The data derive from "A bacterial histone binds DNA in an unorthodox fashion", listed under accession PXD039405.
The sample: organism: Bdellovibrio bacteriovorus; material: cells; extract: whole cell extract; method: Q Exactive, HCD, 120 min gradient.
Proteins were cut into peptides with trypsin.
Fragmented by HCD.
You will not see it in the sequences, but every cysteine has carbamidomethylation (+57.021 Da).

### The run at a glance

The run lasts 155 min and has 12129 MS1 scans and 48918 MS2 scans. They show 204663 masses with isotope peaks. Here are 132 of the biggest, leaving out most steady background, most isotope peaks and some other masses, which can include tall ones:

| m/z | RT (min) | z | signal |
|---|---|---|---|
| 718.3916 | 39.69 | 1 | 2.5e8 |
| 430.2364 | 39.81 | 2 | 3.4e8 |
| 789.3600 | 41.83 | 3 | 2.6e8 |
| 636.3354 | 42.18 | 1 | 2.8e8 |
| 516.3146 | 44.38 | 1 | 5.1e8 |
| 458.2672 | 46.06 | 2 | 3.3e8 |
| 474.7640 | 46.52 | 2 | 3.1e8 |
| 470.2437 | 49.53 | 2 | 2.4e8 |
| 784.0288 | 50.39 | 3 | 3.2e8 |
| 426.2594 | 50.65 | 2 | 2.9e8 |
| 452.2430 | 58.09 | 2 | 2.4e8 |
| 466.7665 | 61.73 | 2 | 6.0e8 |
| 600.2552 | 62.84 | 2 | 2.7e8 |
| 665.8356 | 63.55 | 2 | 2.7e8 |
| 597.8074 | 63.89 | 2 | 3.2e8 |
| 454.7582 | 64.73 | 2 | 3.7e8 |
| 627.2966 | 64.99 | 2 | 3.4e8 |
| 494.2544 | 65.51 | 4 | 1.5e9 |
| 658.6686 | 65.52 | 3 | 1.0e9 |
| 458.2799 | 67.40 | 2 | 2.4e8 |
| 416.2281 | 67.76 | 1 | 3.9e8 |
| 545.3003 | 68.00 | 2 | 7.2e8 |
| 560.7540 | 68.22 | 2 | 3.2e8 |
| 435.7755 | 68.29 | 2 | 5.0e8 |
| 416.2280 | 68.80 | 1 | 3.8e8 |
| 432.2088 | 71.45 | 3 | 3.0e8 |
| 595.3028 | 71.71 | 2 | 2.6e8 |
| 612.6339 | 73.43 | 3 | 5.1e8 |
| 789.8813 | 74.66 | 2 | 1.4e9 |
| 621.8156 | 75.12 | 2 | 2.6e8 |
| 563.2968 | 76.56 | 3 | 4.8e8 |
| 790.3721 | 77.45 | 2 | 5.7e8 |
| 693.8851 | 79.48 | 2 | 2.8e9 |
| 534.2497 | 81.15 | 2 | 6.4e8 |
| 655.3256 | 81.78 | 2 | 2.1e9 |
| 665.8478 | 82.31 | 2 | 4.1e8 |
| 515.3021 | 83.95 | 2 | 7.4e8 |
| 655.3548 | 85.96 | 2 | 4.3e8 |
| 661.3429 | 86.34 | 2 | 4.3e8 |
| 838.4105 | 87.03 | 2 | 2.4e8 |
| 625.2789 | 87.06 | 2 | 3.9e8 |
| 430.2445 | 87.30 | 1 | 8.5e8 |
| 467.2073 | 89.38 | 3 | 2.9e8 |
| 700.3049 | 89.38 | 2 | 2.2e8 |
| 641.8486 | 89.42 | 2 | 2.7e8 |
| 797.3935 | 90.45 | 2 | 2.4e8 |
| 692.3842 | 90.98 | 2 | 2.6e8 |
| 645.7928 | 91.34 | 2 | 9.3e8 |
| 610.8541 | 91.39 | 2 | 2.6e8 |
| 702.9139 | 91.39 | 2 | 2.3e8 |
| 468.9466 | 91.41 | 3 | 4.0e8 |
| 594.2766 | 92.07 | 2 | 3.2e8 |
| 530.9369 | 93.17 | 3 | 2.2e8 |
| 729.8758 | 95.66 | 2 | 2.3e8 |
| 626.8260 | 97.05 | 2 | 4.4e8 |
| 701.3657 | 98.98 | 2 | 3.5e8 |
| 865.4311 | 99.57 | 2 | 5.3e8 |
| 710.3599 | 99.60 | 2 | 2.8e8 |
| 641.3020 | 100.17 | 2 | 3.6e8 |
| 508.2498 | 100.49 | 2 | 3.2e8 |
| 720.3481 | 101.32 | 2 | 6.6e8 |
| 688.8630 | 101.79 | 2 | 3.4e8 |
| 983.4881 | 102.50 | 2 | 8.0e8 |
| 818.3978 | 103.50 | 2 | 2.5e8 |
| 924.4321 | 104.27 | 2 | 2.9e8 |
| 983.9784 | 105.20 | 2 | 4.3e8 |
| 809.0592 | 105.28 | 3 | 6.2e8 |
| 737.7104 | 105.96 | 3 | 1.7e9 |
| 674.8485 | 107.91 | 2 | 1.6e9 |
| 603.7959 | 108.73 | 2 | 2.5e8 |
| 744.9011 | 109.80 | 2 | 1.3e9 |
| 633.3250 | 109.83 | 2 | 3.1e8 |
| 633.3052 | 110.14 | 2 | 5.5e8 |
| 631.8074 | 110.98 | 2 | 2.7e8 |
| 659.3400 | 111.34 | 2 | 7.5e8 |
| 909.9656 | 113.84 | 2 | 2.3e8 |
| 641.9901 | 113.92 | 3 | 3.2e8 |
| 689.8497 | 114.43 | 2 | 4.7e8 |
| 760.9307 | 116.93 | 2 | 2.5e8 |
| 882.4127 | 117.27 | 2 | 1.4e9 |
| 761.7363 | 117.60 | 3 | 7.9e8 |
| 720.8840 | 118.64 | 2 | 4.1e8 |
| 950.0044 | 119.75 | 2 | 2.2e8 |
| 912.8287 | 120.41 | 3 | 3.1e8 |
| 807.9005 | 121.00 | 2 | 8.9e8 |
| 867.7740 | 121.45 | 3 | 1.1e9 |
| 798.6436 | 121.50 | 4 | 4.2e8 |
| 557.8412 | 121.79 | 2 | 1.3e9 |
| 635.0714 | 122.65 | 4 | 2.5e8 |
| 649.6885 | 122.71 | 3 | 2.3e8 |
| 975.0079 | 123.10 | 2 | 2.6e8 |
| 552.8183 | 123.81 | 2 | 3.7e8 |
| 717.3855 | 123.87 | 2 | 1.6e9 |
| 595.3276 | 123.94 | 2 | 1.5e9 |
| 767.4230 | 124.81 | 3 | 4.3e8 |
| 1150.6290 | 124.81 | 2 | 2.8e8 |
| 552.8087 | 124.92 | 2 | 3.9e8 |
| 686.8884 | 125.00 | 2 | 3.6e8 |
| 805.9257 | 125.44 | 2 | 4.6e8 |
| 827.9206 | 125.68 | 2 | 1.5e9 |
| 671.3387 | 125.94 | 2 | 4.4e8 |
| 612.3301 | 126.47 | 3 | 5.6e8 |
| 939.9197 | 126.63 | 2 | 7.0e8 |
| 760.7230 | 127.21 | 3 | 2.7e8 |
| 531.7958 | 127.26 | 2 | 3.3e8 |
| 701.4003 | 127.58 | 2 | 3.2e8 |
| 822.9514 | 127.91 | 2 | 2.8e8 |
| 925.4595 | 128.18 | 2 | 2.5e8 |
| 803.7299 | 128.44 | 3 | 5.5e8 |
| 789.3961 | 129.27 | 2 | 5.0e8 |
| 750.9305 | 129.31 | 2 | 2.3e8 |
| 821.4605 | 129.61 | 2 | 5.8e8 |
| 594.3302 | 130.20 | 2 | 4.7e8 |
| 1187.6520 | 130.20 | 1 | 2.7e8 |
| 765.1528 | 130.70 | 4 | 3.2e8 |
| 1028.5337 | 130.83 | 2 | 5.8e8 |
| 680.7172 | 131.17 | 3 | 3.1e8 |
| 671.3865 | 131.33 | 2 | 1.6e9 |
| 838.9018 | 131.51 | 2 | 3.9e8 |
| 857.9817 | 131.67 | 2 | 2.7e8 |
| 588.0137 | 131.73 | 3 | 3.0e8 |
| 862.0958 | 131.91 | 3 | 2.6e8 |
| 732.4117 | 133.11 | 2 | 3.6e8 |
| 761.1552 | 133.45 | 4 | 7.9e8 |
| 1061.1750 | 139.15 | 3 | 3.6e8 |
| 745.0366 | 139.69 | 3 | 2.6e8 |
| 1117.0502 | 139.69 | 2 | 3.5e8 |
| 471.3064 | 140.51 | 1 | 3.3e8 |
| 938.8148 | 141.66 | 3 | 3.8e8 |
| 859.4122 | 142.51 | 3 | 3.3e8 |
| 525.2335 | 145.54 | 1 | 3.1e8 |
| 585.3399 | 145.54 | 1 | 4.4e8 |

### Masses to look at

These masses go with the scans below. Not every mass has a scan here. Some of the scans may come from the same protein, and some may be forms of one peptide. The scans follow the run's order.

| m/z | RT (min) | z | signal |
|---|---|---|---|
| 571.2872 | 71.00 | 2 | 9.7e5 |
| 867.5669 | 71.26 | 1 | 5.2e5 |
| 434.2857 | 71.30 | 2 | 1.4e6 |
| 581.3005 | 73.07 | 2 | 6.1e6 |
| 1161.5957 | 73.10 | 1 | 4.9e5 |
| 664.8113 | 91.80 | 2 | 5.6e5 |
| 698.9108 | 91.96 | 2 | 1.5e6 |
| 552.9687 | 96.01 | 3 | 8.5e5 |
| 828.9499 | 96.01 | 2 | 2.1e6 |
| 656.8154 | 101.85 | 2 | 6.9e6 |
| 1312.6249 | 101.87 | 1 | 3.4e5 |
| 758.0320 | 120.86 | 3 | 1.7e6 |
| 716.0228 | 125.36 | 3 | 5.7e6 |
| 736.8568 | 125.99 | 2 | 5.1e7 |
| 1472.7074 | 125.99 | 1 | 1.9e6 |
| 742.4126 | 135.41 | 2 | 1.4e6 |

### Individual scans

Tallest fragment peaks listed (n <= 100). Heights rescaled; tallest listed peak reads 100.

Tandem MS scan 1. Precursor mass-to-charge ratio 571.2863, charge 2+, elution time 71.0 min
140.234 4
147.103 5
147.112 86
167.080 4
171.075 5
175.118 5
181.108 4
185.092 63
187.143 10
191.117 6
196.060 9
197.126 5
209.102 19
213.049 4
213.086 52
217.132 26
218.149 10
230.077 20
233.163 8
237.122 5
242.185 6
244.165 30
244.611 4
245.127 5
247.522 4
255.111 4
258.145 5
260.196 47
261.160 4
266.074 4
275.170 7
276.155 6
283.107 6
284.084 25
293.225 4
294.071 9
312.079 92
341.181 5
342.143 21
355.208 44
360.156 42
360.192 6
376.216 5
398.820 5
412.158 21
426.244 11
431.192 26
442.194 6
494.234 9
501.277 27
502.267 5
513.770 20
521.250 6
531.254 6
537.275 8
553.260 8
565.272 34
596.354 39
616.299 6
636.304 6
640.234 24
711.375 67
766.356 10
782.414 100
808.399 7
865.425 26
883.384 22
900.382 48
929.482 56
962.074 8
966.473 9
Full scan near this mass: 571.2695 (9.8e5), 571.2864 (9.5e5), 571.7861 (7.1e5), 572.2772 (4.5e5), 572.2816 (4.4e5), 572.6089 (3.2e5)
Sequences that fit:
* DPFADGLAHAK (prob. 99%)
Protein: Bifunctional purine biosynthesis protein PurH (purH, Q6MIZ2)
Explained peaks:
- y8, 782.414
- y1, 147.112
- y7, 711.375
- a2, 185.092
- y9, 929.482
- b2, 213.086
- y3, 355.208
- b3, 360.156
- y6, 596.354
- internal PF-CO, 217.132
- b4, 431.192
- b3-H2O, 342.143
- y10(2+), 513.770
- internal AH, 209.102
- y4, 426.244
- y2, 218.149
- internal PF, 245.127
- internal AH-CO, 181.108

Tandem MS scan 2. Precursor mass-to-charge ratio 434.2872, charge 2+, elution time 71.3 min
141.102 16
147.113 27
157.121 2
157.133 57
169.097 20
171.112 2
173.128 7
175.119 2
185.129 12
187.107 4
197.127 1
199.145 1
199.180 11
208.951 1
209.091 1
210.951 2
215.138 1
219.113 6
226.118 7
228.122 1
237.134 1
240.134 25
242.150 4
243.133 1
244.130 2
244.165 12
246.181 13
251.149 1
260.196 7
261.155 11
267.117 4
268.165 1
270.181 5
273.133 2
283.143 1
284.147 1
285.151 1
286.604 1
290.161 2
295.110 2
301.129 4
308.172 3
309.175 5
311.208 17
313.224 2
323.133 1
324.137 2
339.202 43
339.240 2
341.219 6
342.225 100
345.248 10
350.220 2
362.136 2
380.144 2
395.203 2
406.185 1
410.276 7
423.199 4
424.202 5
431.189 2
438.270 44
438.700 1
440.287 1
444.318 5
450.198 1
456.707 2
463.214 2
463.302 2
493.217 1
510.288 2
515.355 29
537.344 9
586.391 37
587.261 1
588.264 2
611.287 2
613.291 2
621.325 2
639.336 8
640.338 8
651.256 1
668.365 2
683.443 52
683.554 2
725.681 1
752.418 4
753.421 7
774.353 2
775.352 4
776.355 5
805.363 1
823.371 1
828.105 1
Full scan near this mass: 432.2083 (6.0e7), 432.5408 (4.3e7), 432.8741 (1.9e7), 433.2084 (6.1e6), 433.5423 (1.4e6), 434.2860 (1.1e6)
Sequences that fit:
* ALPAAVVVK (prob. 99%)
Protein: Bifunctional purine biosynthesis protein PurH (purH, Q6MIZ2)
Explained peaks:
- y7(2+), 342.225
- a2, 157.133
- y7, 683.443
- internal PAAVV, 438.270
- internal PAAV, 339.202
- y6, 586.391
- y5, 515.355
- y1, 147.113
- internal PAA, 240.134
- internal PA, 169.097
- internal PA-CO, 141.102
- y2, 246.181
- b2, 185.129
- y3, 345.248
- internal AAVV, 341.219
- internal AVV, 270.181
- y4, 444.318
- internal AAV, 242.150
- internal AV, 171.112
- internal VV, 199.145

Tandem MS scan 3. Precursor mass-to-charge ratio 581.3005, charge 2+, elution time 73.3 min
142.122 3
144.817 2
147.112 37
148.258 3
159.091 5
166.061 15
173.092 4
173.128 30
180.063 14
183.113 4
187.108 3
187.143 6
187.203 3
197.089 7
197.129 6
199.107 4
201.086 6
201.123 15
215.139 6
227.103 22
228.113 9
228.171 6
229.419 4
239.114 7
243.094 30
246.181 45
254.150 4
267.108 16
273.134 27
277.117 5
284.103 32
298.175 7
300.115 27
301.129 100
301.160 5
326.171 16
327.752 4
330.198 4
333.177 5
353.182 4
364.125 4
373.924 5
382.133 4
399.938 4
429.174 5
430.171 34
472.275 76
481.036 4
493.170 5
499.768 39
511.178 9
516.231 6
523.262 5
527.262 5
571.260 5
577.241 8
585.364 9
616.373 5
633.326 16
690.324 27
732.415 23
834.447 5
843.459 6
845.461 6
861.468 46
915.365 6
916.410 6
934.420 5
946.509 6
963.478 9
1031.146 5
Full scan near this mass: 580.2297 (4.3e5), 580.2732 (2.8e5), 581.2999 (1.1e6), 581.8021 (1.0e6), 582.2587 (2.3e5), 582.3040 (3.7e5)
Sequences that fit:
* YHEFLPEVK (prob. 99%)
Protein: Putative polyketide cyclase (Bd1923, Q6MLT2)
Explained peaks:
- b2, 301.129
- y4, 472.275
- y7, 861.468
- y2, 246.181
- y8(2+), 499.768
- y1, 147.112
- b3, 430.171
- b5, 690.324
- a2, 273.134
- internal PE, 227.103
- internal PEV, 326.171
- internal HE, 267.108
- y5, 585.364
- b4, 577.241
- internal HE-CO, 239.114
- y2-H2O, 228.171
- b7, 916.410
- y7-H2O, 843.459
- internal EF, 277.117
- internal HEFL, 527.262
- internal PE-CO, 199.107

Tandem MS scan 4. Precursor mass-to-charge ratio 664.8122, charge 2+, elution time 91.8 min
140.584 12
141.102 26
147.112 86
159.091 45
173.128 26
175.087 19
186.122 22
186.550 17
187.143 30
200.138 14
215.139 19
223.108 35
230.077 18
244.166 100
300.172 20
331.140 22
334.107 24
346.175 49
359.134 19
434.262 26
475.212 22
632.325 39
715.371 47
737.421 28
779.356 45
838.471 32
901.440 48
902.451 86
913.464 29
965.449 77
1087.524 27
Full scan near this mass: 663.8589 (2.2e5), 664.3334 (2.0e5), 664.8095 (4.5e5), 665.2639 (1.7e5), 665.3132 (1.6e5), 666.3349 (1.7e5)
Sequences that fit:
* YSLWM(+15.99)TESAPK (prob. 99%)
Protein: Putative polyketide cyclase (Bd1923, Q6MLT2)
Explained peaks:
- y2, 244.166
- y1, 147.112
- y8, 965.449
- b3-H2O, 346.175
- y8-CH4SO, 901.440
- y7, 779.356
- immonium W, 159.091
- y6, 632.325
- a2, 223.108
- internal LW, 300.172

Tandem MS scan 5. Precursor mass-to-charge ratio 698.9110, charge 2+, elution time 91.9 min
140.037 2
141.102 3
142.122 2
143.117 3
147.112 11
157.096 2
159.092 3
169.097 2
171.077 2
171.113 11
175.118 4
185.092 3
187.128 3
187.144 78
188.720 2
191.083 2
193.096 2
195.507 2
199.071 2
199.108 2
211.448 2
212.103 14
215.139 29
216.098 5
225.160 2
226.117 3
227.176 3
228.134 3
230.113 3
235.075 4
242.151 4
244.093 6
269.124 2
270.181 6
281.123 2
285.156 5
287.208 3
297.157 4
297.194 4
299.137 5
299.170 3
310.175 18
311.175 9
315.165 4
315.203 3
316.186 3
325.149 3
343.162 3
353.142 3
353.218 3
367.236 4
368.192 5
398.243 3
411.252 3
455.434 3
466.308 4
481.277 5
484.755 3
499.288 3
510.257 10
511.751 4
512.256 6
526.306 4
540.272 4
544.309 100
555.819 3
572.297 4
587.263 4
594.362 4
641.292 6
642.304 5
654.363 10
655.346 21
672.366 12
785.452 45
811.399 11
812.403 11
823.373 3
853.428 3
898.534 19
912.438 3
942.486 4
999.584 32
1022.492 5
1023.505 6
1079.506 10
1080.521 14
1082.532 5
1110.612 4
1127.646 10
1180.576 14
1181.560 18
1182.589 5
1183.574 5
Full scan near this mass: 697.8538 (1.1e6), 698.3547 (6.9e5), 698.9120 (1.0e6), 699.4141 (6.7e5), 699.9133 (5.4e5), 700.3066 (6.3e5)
Sequences that fit:
* LGVQTIIQPGGSVK (prob. 99%)
Protein: Bifunctional purine biosynthesis protein PurH (purH, Q6MIZ2)
Explained peaks:
- y6, 544.309
- y8, 785.452
- y10, 999.584
- y7-NH3, 655.346
- y9, 898.534
- internal PGG, 212.103
- y7, 672.366
- y1, 147.112
- b2, 171.113
- y11, 1127.646
- y7-H2O, 654.363
- b3, 270.181
- internal GVQ, 285.156
- b5-H2O, 481.277
- internal PGGS, 299.137
- y11-NH3, 1110.612
- b6-H2O, 594.362
- internal IQ, 242.151
- b4, 398.243
- b5, 499.288
- a2, 143.117
- internal QP, 226.117
- y3-H2O, 315.203
- internal QT, 230.113
- internal VQ, 228.134
- y3-NH3, 316.186
- internal II, 227.176
- internal GV, 157.096
Likely interfering peptide: TITGPNGLMAEYK, charge 2, m/z 697.85; its peaks: b2 215.139, y2 310.175, y4 510.257, y5 641.292, y7 811.399, y9 1022.492

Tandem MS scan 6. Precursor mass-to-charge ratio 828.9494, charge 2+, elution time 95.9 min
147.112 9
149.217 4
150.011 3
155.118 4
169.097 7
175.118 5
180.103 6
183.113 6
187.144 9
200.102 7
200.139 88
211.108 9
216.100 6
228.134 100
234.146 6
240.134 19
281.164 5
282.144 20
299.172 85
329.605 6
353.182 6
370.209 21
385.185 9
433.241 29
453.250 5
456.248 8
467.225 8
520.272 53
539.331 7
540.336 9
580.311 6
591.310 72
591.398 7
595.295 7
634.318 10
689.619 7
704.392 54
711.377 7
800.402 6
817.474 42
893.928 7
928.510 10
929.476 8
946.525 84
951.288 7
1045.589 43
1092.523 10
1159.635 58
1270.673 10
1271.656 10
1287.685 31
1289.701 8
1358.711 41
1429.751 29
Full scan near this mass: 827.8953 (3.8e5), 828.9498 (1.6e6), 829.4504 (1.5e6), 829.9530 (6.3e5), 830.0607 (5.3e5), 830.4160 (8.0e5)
Sequences that fit:
* NLAAQNVELIASGGTAK (prob. 99%)
Protein: Bifunctional purine biosynthesis protein PurH (purH, Q6MIZ2)
Explained peaks:
- b2, 228.134
- a2, 200.139
- b3, 299.172
- y10, 946.525
- y7, 591.310
- y12, 1159.635
- y8, 704.392
- y6, 520.272
- y11, 1045.589
- y9, 817.474
- y14, 1358.711
- y13, 1287.685
- y15, 1429.751
- y5, 433.241
- b4, 370.209
- b3-NH3, 282.144
- y13-NH3, 1270.673
- y10-H2O, 928.510
- b2-NH3, 211.108
- internal AAQN, 385.185
- y1, 147.112
- internal NVEL, 456.248
- internal AQ, 200.102
- b7, 711.377
- y12(2+), 580.311
- internal ASG, 216.100
- b4-NH3, 353.182
- b3-H2O, 281.164

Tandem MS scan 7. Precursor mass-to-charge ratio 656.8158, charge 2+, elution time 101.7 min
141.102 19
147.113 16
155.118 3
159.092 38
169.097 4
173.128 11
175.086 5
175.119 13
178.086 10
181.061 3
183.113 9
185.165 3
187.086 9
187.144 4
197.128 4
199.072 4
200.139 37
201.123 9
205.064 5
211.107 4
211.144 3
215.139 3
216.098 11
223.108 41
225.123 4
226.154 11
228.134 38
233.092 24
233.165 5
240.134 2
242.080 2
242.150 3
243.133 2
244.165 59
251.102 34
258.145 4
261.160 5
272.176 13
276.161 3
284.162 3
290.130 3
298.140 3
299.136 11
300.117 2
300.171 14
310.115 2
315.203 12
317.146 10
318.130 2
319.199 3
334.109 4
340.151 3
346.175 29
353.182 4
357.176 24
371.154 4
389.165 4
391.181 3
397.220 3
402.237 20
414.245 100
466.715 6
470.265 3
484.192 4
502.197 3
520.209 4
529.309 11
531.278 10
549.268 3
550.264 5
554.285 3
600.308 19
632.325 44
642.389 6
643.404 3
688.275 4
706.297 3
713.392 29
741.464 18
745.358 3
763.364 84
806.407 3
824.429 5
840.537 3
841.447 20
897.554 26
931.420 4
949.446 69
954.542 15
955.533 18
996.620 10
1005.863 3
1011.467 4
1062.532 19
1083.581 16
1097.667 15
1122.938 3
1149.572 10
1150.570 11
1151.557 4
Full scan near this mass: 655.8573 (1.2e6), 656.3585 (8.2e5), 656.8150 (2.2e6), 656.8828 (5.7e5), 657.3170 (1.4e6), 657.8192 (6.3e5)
Relative to scan 4, the neutral mass is about 15.99 Da lighter. Shared peaks include that scan's y1, y2 and y6. Moved by the same mass: that scan's y7 to 763.364, y8 to 949.446.
Sequences that fit:
* YSLWMTESAPK (prob. 99%)
Protein: Putative polyketide cyclase (Bd1923, Q6MLT2)
Explained peaks:
- y7, 763.364
- y8, 949.446
- y2, 244.165
- y6, 632.325
- a2, 223.108
- immonium W, 159.092
- b2, 251.102
- b3-H2O, 346.175
- b2-H2O, 233.092
- y4, 402.237
- internal AP-CO, 141.102
- y9, 1062.532
- y1, 147.113
- internal LW, 300.171
- internal LW-CO, 272.176
- y3, 315.203
- y2-H2O, 226.154
- internal SL-CO, 173.128
- y10 isotope, 1150.570
- y5, 531.278
- y10, 1149.572
- internal SL-H2O, 183.113
- internal SL, 201.123
- y8-NH3(2+), 466.715
- b4, 550.264
- internal TESA, 389.165
- internal AP, 169.097
- y7-H2O, 745.358
- internal WM-CO, 290.130
- internal WM, 318.130
Likely interfering peptide: NLELQLADPAAR, charge 2, m/z 655.86; its peaks: y1 175.119, b2 228.134, b3 357.176, y4 414.245, b4 470.265, y6 600.308, y7 713.392, y9 954.542, y10 1083.581

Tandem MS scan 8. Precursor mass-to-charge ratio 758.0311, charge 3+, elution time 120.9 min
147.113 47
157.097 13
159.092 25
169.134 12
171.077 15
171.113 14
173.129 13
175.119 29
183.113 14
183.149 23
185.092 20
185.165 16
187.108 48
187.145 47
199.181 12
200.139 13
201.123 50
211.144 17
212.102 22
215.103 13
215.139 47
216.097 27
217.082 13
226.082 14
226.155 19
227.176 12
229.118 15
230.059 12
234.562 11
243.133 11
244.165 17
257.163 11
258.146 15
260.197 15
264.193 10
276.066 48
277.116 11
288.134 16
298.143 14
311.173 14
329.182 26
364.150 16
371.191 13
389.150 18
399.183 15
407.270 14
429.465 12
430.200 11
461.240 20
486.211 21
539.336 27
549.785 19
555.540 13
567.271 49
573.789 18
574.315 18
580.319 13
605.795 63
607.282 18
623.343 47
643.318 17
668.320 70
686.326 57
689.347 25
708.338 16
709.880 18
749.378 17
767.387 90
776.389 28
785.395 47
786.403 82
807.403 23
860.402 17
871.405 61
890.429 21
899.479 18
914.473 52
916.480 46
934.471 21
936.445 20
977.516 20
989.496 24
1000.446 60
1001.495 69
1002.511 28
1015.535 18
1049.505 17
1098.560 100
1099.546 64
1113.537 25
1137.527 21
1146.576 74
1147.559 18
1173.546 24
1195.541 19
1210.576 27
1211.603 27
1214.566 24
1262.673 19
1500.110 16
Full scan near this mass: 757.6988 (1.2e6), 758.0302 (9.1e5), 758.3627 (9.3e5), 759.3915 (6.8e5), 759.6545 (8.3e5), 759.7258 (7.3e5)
Sequences that fit:
* NFHSVTVLCDPSQYSEFLK via the M+1 peak (prob. 99%)
Protein: Bifunctional purine biosynthesis protein PurH (purH, Q6MIZ2)
Explained peaks:
- y9, 1098.560
- b7-H2O, 767.387
- y6, 786.403
- b6-H2O, 668.320
- y8, 1001.495
- b6, 686.326
- y7, 914.473
- b5-H2O, 567.271
- y1, 147.113
- b7, 785.395
- y5, 623.343
- b10, 1173.546
- b4, 486.211
- y9(2+), 549.785
- y10(2+), 607.282
- internal LCD, 389.150
- internal SEF, 364.150
- b3, 399.183
- y2, 260.197
- y3, 407.270

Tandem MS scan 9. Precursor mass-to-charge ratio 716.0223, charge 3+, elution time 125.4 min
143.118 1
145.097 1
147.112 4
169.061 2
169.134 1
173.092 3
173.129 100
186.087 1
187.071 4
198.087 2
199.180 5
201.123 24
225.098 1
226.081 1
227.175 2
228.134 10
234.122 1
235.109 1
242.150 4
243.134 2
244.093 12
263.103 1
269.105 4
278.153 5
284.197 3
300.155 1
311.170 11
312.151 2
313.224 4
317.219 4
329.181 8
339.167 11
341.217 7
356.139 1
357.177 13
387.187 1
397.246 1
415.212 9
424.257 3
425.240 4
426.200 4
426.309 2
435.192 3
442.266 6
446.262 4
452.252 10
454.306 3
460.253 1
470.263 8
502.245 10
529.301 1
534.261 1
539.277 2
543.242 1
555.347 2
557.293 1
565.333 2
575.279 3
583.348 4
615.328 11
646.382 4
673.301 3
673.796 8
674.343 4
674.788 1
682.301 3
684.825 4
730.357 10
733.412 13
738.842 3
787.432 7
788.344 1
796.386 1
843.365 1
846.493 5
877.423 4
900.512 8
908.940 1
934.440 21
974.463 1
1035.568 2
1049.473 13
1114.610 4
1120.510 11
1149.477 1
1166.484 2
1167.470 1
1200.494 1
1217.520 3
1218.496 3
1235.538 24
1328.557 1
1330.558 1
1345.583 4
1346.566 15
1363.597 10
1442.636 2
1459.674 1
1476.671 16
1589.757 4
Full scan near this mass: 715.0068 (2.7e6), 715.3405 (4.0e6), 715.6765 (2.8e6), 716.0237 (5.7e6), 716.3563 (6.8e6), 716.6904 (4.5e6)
Sequences that fit:
* SIEGGLLLQDADGFDLSHMK (prob. 99%)
Protein: Bifunctional purine biosynthesis protein PurH (purH, Q6MIZ2)
Explained peaks:
- a2, 173.129
- b2, 201.123
- y11, 1235.538
- y8, 934.440
- y13, 1476.671
- y12-NH3, 1346.566
- y9, 1049.473
- internal LQD, 357.177
- internal QD, 244.093
- y10, 1120.510
- y5, 615.328
- y6, 730.357
- internal GGL, 228.134
- y4, 502.245
- y12, 1363.597
- y3, 415.212
- internal LLQD, 470.263
- internal GGLL, 341.217
- y2, 278.153
- internal LL-CO, 199.180
- y1, 147.112
- b5-H2O, 426.200
- y12-H2O, 1345.583
- y14, 1589.757
- internal EG, 187.071
- internal LQ, 242.150
- y7, 877.423
- internal HM, 269.105
- internal GLL, 284.197
- y12-H2O(2+), 673.301
- y11-H2O, 1217.520
- y12(2+), 682.301
- y13(2+), 738.842
- internal EG-H2O, 169.061
- internal IE, 243.134
- internal LL, 227.175
- b6-H2O, 539.277
- internal FD, 263.103
- a6, 529.301
- internal IEG, 300.155
- b6, 557.293
- internal SHM, 356.139
- y17(2+), 908.940
- b4, 387.187
- internal SH, 225.098
- internal FD-CO, 235.109

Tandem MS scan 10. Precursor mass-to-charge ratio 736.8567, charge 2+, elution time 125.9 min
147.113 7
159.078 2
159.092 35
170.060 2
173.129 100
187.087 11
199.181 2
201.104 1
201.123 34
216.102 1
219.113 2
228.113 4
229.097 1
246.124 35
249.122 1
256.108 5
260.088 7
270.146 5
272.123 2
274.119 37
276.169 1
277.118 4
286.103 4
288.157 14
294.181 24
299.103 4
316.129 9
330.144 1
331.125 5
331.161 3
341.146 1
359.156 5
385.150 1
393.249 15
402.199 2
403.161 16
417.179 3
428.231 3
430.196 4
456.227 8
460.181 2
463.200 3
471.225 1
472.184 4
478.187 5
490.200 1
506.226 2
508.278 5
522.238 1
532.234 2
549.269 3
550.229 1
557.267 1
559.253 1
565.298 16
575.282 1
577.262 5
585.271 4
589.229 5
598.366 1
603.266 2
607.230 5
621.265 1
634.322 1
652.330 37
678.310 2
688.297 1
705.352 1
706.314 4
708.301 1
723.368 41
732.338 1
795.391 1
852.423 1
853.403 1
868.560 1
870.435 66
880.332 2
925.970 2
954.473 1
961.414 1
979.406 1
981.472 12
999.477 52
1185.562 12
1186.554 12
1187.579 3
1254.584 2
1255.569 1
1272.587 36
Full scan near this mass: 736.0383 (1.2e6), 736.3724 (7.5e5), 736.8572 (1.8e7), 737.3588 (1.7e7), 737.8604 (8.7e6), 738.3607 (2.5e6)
Sequences that fit:
* SISWEFASGDVFK (prob. 99%)
Protein: Putative polyketide cyclase (Bd1923, Q6MLT2)
Explained peaks:
- a2, 173.129
- y8, 870.435
- y9, 999.477
- y7, 723.368
- internal SW, 274.119
- y6, 652.330
- y11, 1272.587
- internal SW-CO, 246.124
- immonium W, 159.092
- b2, 201.123
- y2, 294.181
- internal SWE, 403.161
- y5, 565.298
- y3, 393.249
- b3, 288.157
- y10, 1185.562
- y9-H2O, 981.472
- internal WE, 316.129
- b4-H2O, 456.227
- internal SGD, 260.088
- y1, 147.113
- b3-H2O, 270.146
- internal ASGD, 331.125
- y4, 508.278
- internal SW-H2O, 256.108
- internal SGDV, 359.156
- internal EF, 277.118
- b5-H2O, 585.271
- internal WEF, 463.200
- internal GDV, 272.123
- internal FA, 219.113
- y11-H2O, 1254.584
- internal AS, 159.078
- y7-H2O, 705.352
- y2-H2O, 276.169
- internal EF-CO, 249.122
- internal SWEF, 550.229
- y11-NH3, 1255.569
- y8-NH3, 853.403
- y6-H2O, 634.322
- b6-H2O, 732.338
- internal SWE-H2O, 385.150
- y8-H2O, 852.423

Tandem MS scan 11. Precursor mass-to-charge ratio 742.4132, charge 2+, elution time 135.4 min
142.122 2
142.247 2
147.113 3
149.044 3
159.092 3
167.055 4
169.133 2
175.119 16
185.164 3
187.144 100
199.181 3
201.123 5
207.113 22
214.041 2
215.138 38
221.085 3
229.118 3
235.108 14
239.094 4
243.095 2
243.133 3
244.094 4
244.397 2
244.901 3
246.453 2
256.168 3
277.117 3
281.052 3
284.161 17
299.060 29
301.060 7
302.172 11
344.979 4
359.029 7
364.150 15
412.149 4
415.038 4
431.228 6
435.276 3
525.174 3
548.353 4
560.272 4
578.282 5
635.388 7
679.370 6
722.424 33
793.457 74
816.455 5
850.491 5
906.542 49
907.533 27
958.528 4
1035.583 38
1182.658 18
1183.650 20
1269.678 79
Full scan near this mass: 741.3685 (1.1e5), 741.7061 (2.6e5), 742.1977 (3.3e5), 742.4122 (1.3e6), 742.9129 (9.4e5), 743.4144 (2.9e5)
Sequences that fit:
* TISFEIASSLLFR (prob. 99%)
Protein: Bifunctional purine biosynthesis protein PurH (purH, Q6MIZ2)
Explained peaks:
- a2, 187.144
- y11, 1269.678
- y7, 793.457
- y8, 906.542
- y9, 1035.583
- b2, 215.138
- y6, 722.424
- internal SF-CO, 207.113
- y10, 1182.658
- b3-H2O, 284.161
- y1, 175.119
- internal SFE, 364.150
- internal SF, 235.108
- b3, 302.172
- y5, 635.388
- b4-H2O, 431.228
- b5, 578.282
- internal IS, 201.123
- y4, 548.353
- b5-H2O, 560.272
- y3, 435.276
- internal EI, 243.133
- internal FE, 277.117

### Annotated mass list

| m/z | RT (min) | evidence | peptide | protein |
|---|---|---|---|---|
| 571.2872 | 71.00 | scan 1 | DPFADGLAHAK | purH |
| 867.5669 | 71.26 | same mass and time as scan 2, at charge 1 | ALPAAVVVK | purH |
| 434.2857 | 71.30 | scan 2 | ALPAAVVVK | purH |
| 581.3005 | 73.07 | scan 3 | YHEFLPEVK | Putative polyketide cyclase (Q6MLT2) |
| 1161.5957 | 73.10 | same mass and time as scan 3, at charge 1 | YHEFLPEVK | Putative polyketide cyclase (Q6MLT2) |
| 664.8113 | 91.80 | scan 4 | YSLWM(+15.99)TESAPK | Putative polyketide cyclase (Q6MLT2) |
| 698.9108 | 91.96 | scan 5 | LGVQTIIQPGGSVK | purH |
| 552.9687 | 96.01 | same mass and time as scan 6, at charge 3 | NLAAQNVELIASGGTAK | purH |
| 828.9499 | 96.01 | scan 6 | NLAAQNVELIASGGTAK | purH |
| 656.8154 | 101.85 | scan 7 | YSLWMTESAPK | Putative polyketide cyclase (Q6MLT2) |
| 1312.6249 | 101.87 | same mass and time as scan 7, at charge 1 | YSLWMTESAPK | Putative polyketide cyclase (Q6MLT2) |
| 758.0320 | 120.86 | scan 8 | NFHSVTVLCDPSQYSEFLK via the M+1 peak | purH |
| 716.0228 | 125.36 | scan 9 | SIEGGLLLQDADGFDLSHMK | purH |
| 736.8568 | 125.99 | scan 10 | SISWEFASGDVFK | Putative polyketide cyclase (Q6MLT2) |
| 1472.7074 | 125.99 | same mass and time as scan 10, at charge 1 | SISWEFASGDVFK | Putative polyketide cyclase (Q6MLT2) |
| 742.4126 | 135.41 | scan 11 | TISFEIASSLLFR | purH |

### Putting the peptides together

- Scans 1, 2, 5, 6, 8, 9 and 11: 7 peptides of Bifunctional purine biosynthesis protein PurH (purH, Q6MIZ2). These scans cover residues 23-39, 67-79, 138-156, 215-225, 258-266, 355-374 and 469-482 of its 507 residues.
- Scans 3, 4, 7 and 10: 3 peptides of Putative polyketide cyclase (Bd1923, Q6MLT2). These scans cover residues 27-35 and 61-84 of its 143 residues.